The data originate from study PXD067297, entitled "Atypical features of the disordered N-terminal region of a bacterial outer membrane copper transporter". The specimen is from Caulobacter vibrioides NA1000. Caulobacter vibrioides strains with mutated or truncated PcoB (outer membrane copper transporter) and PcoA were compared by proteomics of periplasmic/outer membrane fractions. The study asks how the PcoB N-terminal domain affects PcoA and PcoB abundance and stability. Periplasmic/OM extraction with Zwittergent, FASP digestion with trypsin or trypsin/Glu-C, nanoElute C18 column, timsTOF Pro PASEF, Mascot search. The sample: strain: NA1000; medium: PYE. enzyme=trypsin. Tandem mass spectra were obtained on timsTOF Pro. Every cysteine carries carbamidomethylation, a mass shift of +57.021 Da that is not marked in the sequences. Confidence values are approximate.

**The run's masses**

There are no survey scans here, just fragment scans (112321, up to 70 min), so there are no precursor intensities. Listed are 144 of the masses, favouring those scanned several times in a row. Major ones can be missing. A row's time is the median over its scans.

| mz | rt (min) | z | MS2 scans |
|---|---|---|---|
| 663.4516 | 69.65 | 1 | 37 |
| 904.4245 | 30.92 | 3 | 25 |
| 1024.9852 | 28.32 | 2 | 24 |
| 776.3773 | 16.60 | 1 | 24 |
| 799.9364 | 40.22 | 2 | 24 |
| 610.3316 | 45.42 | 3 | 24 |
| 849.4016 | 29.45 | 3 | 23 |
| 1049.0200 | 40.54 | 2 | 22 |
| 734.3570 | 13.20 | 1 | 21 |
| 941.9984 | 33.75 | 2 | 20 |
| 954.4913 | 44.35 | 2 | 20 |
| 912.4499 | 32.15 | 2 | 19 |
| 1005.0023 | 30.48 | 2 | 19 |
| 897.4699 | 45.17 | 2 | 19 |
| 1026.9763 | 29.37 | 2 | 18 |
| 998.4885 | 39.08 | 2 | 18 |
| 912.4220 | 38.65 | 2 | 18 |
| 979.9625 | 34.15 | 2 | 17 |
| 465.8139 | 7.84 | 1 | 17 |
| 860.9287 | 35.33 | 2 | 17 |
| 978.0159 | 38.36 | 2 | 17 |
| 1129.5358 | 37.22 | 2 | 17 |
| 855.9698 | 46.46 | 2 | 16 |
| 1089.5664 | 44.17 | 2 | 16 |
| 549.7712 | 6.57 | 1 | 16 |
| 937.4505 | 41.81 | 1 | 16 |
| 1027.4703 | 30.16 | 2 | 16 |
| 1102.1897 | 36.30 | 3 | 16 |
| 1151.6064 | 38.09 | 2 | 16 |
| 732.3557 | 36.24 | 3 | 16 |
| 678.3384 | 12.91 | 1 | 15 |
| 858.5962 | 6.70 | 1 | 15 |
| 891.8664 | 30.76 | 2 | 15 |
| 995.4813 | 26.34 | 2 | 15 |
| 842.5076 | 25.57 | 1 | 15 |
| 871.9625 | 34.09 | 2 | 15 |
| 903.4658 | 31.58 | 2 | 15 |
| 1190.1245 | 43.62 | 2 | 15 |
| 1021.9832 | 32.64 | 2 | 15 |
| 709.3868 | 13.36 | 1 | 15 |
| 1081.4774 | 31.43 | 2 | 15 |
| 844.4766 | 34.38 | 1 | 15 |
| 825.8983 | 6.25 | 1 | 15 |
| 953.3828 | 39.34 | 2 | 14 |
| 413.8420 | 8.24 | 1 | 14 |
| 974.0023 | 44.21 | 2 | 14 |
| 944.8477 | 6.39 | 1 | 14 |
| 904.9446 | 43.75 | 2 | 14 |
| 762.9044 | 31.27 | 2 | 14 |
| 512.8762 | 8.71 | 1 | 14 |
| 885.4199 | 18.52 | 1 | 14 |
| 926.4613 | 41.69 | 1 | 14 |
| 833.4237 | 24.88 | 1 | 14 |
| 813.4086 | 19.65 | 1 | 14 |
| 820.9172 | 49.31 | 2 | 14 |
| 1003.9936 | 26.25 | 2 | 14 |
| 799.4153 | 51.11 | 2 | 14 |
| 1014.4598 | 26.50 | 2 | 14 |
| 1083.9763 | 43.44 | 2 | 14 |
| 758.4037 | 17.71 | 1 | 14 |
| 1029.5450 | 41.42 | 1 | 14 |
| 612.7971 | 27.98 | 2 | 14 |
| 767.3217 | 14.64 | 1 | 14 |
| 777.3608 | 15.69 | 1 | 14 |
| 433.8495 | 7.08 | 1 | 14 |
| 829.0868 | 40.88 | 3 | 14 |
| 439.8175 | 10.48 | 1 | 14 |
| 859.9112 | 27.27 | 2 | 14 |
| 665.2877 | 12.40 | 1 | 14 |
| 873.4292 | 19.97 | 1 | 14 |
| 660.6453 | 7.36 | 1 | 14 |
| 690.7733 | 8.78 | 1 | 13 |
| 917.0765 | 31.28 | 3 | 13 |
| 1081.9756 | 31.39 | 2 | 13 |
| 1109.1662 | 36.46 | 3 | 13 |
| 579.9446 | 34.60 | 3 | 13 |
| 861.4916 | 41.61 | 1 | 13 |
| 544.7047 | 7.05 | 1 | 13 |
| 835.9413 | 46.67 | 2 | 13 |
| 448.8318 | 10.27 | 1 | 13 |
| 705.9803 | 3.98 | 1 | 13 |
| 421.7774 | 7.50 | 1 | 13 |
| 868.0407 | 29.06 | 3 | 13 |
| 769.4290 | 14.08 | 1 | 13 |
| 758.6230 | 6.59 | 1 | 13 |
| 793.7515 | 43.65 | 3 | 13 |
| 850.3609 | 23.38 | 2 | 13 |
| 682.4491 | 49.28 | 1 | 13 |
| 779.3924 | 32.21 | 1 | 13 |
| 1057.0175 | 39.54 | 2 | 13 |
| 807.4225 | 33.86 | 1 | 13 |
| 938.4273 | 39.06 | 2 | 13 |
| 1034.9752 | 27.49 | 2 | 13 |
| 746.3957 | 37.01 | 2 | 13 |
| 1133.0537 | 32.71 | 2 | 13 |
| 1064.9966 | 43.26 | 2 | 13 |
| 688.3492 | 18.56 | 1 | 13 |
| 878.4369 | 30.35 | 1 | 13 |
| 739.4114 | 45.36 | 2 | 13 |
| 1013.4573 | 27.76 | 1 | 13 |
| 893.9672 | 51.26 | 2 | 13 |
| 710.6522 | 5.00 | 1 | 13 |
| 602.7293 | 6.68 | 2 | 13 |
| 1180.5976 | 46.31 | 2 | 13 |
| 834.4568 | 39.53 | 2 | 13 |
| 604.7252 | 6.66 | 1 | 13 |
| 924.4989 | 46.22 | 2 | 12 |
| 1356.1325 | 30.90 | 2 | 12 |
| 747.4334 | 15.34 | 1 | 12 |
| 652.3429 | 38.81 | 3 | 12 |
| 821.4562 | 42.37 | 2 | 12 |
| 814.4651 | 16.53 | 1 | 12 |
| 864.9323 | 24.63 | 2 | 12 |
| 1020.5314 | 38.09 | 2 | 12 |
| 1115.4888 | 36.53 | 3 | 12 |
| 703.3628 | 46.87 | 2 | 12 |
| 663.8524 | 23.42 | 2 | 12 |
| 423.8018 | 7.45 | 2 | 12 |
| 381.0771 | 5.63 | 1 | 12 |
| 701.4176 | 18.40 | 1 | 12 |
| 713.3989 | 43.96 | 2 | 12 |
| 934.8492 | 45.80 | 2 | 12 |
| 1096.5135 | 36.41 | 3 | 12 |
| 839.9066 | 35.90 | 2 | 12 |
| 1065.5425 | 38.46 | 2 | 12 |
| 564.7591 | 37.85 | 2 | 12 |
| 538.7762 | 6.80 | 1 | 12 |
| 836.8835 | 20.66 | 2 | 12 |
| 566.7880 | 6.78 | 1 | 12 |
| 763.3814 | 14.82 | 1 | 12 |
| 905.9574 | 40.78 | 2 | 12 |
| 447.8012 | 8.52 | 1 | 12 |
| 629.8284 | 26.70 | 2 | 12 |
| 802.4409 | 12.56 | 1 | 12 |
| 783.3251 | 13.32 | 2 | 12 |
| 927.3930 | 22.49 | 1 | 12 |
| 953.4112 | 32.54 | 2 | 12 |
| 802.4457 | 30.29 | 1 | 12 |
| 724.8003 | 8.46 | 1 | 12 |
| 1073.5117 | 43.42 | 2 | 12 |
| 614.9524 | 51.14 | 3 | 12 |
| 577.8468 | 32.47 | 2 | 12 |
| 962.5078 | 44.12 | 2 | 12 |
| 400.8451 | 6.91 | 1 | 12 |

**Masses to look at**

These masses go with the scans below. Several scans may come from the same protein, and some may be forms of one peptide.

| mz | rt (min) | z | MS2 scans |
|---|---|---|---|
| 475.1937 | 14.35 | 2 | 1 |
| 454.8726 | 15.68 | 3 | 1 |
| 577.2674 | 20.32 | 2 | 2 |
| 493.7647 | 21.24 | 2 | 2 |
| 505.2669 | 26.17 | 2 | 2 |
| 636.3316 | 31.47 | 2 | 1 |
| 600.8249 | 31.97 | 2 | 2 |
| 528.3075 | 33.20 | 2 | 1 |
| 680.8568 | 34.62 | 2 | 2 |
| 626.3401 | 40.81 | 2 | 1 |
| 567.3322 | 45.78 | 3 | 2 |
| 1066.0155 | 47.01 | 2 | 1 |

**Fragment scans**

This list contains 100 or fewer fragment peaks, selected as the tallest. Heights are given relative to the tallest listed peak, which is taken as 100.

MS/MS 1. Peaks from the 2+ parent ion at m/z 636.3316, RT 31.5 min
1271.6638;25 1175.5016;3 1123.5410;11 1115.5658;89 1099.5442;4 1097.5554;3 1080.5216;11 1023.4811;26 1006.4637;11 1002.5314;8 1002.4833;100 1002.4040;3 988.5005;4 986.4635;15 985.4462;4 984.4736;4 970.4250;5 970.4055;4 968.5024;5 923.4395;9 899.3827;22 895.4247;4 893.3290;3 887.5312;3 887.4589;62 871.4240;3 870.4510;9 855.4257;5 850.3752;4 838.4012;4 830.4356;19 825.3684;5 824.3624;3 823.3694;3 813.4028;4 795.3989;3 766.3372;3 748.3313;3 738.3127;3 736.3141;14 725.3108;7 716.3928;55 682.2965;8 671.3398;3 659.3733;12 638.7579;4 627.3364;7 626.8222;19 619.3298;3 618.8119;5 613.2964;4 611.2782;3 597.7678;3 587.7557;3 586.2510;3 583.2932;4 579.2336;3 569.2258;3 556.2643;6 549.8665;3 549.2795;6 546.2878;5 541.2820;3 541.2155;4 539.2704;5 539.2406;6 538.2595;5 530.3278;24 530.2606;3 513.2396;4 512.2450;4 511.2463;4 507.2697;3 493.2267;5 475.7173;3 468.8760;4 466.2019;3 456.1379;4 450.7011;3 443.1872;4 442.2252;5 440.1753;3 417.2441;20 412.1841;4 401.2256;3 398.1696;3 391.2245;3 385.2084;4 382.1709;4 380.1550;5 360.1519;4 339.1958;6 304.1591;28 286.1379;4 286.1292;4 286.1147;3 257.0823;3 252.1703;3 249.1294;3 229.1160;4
Peaks accounted for: 229.1160 LD internal, 252.1703 b(3)-H2O, 286.1379 LDG internal, 304.1591 y(2), 385.2084 b(4), 417.2441 y(3), 442.2252 b(5), 493.2267 y(9)-NH3²⁺, 530.3278 y(4), 538.2595 b(6)-H2O, 539.2406 b(6)-NH3, 549.2795 y(10)-H2O²⁺, 556.2643 b(6), 613.2964 b(7), 627.3364 precursor-H2O²⁺, 659.3733 y(5), 716.3928 y(6), 725.3108 b(8)-NH3, 813.4028 y(7)-NH3, 830.4356 y(7), 838.4012 b(9)-NH3, 855.4257 b(9), 887.4589 y(8), 968.5024 b(10), 984.4736 y(9)-H2O, 985.4462 y(9)-NH3, 1002.4833 y(9), 1097.5554 y(10)-H2O, 1115.5658 y(10), 1271.6638 precursor
Best candidate: GVLDGNGELIRE
Certainty: 99%
Other candidates: none close

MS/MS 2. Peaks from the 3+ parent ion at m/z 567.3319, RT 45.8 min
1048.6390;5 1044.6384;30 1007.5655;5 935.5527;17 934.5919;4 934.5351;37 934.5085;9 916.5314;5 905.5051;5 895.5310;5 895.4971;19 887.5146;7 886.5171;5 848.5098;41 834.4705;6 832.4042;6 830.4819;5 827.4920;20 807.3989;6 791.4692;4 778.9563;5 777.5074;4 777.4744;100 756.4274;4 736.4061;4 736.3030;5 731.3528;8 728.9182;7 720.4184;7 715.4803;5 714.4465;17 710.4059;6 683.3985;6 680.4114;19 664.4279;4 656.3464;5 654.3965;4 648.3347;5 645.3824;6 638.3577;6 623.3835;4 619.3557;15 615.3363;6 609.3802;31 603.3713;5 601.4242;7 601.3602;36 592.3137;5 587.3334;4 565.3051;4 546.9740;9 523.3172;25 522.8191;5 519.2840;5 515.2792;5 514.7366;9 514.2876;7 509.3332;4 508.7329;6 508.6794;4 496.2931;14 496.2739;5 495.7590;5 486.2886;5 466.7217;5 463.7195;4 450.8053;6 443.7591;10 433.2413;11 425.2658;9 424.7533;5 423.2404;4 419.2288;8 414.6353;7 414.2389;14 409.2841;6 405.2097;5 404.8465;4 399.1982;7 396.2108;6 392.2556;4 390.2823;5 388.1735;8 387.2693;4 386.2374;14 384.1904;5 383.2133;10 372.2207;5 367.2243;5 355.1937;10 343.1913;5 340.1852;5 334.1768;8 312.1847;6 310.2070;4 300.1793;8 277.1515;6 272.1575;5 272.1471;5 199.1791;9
Peaks accounted for: 272.1575 TGL internal, 340.1852 LEP internal, 383.2133 y(3), 386.2374 a(5), 414.2389 b(5), 424.7533 y(8)²⁺, 486.2886 y(14)³⁺, 496.2931 y(4), 522.8191 y(10)²⁺, 587.3334 y(11)²⁺, 609.3802 y(5), 638.3577 b(7)-H2O, 680.4114 y(6), 720.4184 y(14)-NH3²⁺, 777.4744 y(7), 834.4705 b(9)-H2O, 848.5098 y(8), 905.5051 b(10)-H2O, 1044.6384 y(10)
Best candidate: AATGLLEPVAPALLAHR
Certainty: 99%
Other candidates: none close

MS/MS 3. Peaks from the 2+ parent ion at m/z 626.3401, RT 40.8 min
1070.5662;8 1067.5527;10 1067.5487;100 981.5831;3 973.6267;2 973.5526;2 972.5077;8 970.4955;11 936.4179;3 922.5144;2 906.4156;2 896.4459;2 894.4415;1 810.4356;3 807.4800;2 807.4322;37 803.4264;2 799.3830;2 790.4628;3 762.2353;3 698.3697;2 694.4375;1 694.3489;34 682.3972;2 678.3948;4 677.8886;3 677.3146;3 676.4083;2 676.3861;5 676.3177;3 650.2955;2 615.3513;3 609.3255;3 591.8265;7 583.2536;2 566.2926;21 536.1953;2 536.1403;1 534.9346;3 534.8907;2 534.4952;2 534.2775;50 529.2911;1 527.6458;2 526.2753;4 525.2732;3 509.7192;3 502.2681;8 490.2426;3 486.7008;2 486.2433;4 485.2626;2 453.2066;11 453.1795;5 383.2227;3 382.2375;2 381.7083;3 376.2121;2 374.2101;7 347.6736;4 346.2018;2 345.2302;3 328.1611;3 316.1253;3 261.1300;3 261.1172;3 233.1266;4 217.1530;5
Peaks accounted for: 453.2066 y(3), 525.2732 y(8)-H2O²⁺, 534.2775 y(8)²⁺, 566.2926 y(4), 615.3513 PYIQI internal, 694.3489 y(5), 807.4322 y(6), 970.4955 y(7), 1067.5527 y(8)
Best candidate: ALPYIQIYDR
Certainty: 99%
Other candidates: none close

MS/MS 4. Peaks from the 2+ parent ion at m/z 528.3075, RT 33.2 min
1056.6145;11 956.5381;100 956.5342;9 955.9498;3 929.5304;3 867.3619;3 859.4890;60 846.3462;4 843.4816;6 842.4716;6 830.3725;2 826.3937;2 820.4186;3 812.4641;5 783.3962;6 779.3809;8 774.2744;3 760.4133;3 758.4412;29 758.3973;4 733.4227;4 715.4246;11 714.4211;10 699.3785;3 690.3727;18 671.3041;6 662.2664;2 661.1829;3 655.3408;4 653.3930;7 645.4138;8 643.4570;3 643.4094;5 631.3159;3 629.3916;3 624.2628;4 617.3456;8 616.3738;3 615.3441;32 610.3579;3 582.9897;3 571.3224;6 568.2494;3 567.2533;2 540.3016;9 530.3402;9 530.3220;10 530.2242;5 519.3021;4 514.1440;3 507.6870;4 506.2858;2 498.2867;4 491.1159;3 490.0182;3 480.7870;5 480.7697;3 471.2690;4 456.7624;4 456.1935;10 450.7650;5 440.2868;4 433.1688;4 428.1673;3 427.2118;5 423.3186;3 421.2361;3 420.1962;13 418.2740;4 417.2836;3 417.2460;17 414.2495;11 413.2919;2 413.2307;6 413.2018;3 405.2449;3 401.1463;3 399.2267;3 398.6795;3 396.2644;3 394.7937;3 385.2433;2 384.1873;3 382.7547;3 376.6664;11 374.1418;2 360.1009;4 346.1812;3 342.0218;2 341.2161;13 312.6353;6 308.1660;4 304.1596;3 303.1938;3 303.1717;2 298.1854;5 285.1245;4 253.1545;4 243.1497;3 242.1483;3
Peaks accounted for: 304.1596 y(2), 413.2018 b(4), 417.2460 y(3), 421.2361 y(7)-H2O²⁺, 519.3021 precursor-H2O²⁺, 530.3220 y(4), 540.3016 PTDLI internal, 643.4094 y(5), 758.4412 y(6), 842.4716 y(7)-NH3, 843.4816 y(7)-NH3 M+1, 859.4890 y(7), 956.5381 y(8)
Best candidate: VPTDLIIRE
Certainty: 99%
Other candidates: none close

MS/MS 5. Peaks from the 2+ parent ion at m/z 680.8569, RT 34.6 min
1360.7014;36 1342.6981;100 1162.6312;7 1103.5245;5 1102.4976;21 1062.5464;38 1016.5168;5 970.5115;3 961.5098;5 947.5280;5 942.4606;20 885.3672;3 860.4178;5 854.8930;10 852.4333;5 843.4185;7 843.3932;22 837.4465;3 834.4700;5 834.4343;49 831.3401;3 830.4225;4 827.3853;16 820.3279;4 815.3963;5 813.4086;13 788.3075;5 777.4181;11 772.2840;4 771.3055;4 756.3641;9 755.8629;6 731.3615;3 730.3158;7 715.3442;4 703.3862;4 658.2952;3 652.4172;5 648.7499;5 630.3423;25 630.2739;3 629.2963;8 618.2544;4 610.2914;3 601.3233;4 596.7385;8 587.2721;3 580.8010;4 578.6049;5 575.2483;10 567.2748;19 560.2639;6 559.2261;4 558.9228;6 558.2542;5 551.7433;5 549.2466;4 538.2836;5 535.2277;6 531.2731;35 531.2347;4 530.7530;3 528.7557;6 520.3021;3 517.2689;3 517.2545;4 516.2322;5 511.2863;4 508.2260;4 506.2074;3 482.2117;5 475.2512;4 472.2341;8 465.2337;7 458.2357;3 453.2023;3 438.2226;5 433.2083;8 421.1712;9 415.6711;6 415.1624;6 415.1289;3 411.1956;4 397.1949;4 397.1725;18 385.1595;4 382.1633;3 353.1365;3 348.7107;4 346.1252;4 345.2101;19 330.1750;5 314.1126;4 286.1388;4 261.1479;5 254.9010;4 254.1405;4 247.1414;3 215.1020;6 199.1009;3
Peaks accounted for: 286.1388 AVD internal, 345.2101 y(3), 397.1725 b(4)-NH3, 433.2083 DLGF internal, 531.2731 y(5), 567.2748 b(6)-NH3, 630.3423 y(6), 731.3615 b(7), 777.4181 y(7), 813.4086 b(8)-NH3, 834.4343 y(8), 947.5280 y(9), 1016.5168 b(10), 1062.5464 y(10), 1360.7014 precursor
Best candidate: QAVDLGFVGEPTK
Certainty: 99%
Other candidates: none close

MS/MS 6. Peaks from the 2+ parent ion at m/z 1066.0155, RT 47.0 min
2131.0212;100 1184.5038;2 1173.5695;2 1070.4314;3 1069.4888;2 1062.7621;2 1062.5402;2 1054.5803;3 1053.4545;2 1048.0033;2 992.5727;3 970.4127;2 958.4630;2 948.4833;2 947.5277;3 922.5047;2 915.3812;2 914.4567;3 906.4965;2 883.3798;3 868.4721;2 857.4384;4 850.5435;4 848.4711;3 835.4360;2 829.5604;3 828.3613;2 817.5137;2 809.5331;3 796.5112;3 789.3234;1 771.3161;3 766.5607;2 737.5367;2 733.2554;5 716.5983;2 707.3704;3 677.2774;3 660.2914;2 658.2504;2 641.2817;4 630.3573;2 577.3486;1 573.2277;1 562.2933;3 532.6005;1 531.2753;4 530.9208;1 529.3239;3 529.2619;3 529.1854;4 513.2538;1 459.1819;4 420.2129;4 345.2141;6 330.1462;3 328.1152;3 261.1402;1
Compared with scan 5, the neutral mass is about 770.32 Da heavier. The peaks in common include that scan's y(3), y(5), y(6), y(9) and y(10).
Peaks accounted for: 328.1152 b(3), 345.2141 y(3), 529.1854 b(5), 531.2753 y(5), 630.3573 y(6), 771.3161 b(7), 947.5277 y(9), 970.4127 b(9), 1062.5402 y(10), 1069.4888 b(10), 1184.5038 b(11), 2131.0212 precursor
Best candidate: DPDSNIEQAVDLGFVGEPTK
Certainty: 90%
Other candidates: none close

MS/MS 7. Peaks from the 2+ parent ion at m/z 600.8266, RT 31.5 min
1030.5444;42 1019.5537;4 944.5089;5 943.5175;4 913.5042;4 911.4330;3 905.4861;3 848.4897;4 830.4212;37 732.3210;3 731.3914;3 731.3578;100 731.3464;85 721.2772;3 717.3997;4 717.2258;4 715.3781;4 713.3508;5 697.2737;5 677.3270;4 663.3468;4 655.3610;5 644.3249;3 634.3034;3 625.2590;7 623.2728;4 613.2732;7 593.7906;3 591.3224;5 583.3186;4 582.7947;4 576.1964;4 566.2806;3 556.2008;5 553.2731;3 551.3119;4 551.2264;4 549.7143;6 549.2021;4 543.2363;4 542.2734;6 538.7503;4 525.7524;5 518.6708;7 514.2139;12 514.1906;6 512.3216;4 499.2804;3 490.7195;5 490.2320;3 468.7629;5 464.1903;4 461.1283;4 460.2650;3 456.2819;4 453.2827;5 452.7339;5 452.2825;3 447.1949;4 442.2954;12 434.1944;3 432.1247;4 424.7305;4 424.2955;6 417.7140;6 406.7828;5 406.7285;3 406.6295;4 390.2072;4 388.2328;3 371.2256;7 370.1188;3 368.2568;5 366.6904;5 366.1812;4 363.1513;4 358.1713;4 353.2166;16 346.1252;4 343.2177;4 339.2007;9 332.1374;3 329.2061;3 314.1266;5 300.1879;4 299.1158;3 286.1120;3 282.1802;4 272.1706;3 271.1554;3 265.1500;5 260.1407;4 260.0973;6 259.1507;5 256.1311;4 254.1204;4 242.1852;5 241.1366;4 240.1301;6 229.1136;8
Peaks accounted for: 240.1301 b(3)-H2O, 353.2166 b(4)-H2O, 366.1812 y(7)²⁺, 371.2256 b(4), 452.2825 b(5)-H2O, 514.2139 PSDVD internal, 634.3034 y(6), 713.3508 y(7)-H2O, 731.3578 y(7), 830.4212 y(8), 943.5175 y(9), 1030.5444 y(10)
Best candidate: GISIVPSDVDAK
Certainty: 90%
Other candidates: none close

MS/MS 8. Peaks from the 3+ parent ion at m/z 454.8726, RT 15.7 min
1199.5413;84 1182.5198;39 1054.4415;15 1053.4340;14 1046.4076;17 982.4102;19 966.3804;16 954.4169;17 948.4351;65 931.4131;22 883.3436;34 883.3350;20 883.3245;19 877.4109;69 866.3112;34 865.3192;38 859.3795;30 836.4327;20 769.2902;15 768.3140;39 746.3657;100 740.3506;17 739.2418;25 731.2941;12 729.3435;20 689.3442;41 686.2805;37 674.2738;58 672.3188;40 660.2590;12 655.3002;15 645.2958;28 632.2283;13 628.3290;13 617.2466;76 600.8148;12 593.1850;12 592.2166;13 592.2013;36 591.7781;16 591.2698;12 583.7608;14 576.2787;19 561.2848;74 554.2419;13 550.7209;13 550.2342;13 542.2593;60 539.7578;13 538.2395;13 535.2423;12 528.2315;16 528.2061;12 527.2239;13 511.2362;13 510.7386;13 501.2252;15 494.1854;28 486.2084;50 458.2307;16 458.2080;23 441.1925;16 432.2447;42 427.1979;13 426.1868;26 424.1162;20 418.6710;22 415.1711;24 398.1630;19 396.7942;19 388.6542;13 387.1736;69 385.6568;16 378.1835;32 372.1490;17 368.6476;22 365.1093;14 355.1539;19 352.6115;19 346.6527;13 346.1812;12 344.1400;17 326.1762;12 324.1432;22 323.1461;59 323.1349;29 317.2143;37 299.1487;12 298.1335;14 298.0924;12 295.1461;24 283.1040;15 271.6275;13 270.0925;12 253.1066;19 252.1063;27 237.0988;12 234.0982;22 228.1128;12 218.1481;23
Peaks accounted for: 218.1481 y(2), 252.1063 GGH internal, 317.2143 y(3), 323.1461 GGHA internal, 387.1736 a(4), 415.1711 b(4), 432.2447 y(4), 486.2084 b(5), 561.2848 y(5), 591.2698 y(12)-H2O²⁺, 617.2466 b(6), 672.3188 y(6)-NH3, 674.2738 b(7), 689.3442 y(6), 729.3435 y(7)-NH3, 746.3657 y(7), 877.4109 y(8), 931.4131 y(9)-NH3, 948.4351 y(9), 1046.4076 b(10), 1182.5198 y(12)-NH3, 1199.5413 y(12)
Best candidate: YGGHAMGQEDVAK
Certainty: 99%
Other candidates: none close

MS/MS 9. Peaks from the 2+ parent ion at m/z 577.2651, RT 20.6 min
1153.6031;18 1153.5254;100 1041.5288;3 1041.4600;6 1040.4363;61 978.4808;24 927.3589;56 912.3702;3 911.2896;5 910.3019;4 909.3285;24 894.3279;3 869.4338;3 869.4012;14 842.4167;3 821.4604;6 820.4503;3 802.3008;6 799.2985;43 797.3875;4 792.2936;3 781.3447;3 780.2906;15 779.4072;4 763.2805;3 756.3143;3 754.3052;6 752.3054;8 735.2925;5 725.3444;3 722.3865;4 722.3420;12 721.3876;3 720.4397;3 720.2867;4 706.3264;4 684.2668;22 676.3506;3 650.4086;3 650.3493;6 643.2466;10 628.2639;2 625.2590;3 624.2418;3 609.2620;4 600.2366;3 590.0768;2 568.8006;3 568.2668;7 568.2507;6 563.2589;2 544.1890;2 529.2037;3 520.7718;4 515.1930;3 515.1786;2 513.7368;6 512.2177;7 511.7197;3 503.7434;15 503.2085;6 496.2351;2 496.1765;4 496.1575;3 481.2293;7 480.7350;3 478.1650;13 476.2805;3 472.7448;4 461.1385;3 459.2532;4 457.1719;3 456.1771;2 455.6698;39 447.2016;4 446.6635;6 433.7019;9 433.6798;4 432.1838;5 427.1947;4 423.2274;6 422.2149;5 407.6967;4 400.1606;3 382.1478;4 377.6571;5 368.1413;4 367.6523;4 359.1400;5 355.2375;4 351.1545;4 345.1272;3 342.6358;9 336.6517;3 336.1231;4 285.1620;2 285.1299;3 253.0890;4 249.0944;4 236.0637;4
Peaks accounted for: 342.6358 y(5)²⁺, 355.2375 b(3), 400.1606 y(6)²⁺, 432.1838 y(3), 455.6698 y(7)-NH3²⁺, 496.1765 QDHD internal, 503.7434 b(8)²⁺, 511.7197 y(8)-H2O²⁺, 512.2177 y(8)-NH3²⁺, 529.2037 y(4)-H2O, 568.2668 precursor-H2O²⁺, 684.2668 y(5), 722.3420 b(6), 799.2985 y(6), 869.4012 b(7), 909.3285 y(7)-H2O, 927.3589 y(7), 1040.4363 y(8), 1153.5254 precursor
Best candidate: ILQDHDFHE
Certainty: 99%
Other candidates: none close

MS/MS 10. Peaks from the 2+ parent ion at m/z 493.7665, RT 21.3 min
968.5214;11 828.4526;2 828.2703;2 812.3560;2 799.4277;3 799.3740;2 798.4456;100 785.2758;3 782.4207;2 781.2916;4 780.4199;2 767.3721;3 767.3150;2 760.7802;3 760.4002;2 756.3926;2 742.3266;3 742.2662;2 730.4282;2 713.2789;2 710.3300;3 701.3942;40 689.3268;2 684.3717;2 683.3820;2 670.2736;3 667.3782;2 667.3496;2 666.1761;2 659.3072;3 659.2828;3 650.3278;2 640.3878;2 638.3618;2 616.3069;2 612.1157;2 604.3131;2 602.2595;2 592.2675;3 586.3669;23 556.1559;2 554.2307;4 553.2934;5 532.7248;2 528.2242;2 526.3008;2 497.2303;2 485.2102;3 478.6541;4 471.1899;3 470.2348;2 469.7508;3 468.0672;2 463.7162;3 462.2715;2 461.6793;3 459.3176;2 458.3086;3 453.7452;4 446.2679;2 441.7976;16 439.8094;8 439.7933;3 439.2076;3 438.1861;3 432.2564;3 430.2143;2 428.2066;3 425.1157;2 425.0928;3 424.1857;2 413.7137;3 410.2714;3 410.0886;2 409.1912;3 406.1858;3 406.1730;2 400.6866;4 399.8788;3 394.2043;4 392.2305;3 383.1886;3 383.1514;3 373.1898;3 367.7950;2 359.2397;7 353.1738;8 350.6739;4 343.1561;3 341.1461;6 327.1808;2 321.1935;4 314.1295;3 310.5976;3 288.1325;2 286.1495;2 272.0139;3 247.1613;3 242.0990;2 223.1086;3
Peaks accounted for: 341.1461 PDQ internal, 359.2397 y(3), 458.3086 y(4), 586.3669 y(5), 683.3820 y(6)-H2O, 684.3717 y(6)-NH3, 701.3942 y(6), 798.4456 y(7)
Best candidate: STPDQVLAR
Certainty: 99%
Other candidates: none close

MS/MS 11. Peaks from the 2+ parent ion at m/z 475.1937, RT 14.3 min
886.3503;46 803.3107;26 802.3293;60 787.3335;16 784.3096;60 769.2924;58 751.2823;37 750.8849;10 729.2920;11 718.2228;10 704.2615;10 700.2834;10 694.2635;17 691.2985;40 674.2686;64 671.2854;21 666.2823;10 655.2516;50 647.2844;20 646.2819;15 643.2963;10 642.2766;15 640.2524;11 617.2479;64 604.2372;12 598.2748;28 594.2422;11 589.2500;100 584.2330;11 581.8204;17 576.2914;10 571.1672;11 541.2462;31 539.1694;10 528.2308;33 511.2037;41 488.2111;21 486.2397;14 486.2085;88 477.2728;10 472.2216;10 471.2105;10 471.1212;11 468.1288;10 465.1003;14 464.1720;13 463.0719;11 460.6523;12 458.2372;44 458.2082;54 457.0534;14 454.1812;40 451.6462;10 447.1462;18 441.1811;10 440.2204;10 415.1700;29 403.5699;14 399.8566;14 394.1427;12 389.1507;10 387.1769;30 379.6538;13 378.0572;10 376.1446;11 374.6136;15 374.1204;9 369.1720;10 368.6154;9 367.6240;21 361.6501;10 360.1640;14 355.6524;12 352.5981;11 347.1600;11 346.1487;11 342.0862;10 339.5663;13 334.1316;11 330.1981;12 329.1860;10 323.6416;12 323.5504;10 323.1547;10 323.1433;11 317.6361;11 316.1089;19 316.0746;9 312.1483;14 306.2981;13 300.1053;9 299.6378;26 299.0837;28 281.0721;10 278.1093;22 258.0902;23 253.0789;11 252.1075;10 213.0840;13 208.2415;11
Compared with scan 8, the neutral mass is about 413.22 Da lighter. Shared peaks include that scan's b(4), b(5), b(6) and b(7).
Peaks accounted for: 252.1075 GGH internal, 278.1093 b(3), 316.1089 y(3)-NH3, 323.1433 GGHA internal, 387.1769 a(4), 415.1700 b(4), 447.1462 y(4)-NH3, 464.1720 y(4), 486.2085 b(5), 589.2500 a(6), 617.2479 b(6), 655.2516 y(6)-NH3, 674.2686 b(7), 729.2920 y(7), 769.2924 y(8)-NH3, 784.3096 b(8)-H2O, 802.3293 b(8)
Best candidate: YGGHAMGQE
Certainty: 99%
Other candidates: none close

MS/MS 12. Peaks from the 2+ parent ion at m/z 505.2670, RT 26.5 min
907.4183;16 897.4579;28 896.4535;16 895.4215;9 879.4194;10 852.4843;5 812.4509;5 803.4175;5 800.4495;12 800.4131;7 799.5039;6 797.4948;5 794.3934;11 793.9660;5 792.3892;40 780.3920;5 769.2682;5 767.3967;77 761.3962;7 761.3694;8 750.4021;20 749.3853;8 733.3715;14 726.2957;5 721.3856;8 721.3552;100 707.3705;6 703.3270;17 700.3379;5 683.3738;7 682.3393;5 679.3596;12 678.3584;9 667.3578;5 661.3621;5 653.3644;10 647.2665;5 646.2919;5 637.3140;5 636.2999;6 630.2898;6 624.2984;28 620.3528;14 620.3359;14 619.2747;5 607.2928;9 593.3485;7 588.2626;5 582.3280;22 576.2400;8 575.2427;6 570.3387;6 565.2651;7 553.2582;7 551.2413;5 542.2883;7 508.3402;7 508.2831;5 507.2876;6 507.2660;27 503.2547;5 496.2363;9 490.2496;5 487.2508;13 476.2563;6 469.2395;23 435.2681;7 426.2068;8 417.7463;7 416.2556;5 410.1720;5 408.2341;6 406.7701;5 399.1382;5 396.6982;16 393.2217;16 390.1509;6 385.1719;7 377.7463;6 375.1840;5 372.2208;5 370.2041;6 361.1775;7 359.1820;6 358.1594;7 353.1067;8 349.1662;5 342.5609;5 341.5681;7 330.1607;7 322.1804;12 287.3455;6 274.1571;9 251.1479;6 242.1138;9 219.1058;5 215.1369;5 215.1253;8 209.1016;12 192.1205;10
Peaks accounted for: 215.1369 a(2), 469.2395 y(4), 582.3280 y(5), 653.3644 y(6), 678.3584 b(6), 749.3853 b(7), 767.3967 y(7), 879.4194 y(8)-NH3, 896.4535 y(8)
Best candidate: LENAIHAIE
Certainty: 99%
Other candidates: none close

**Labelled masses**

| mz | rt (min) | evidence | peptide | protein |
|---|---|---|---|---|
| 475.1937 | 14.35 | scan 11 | YGGHAMGQE | argB |
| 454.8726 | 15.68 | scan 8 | YGGHAMGQEDVAK | argB |
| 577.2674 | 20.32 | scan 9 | ILQDHDFHE | ispG |
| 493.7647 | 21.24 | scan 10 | STPDQVLAR | Bcr/CflA family efflux transporter (A0A0H3C6Z2) |
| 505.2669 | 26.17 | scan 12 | LENAIHAIE | argB |
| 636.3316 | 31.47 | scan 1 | GVLDGNGELIRE | argB |
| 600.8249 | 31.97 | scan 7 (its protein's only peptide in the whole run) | GISIVPSDVDAK | Arylamine N-acetyltransferase (A0A0H3C732) (rests on one peptide) |
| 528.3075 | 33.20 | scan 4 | VPTDLIIRE | CelR-family transcriptional regulator (A0A0H3CA99) |
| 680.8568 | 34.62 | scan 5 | QAVDLGFVGEPTK | argB |
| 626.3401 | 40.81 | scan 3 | ALPYIQIYDR | argB |
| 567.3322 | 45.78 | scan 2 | AATGLLEPVAPALLAHR | 3-deoxy-D-manno-octulosonic acid transferase (A0A0H3C6H2) |
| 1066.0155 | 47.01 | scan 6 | DPDSNIEQAVDLGFVGEPTK | argB |

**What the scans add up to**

- Scans 1, 3, 5, 6, 8, 11 and 12: 7 peptides of Acetylglutamate kinase (argB, B8GYF5). These scans cover residues 19-28, 35-47, 150-169, 229-240 and 263-271 of its 304 residues.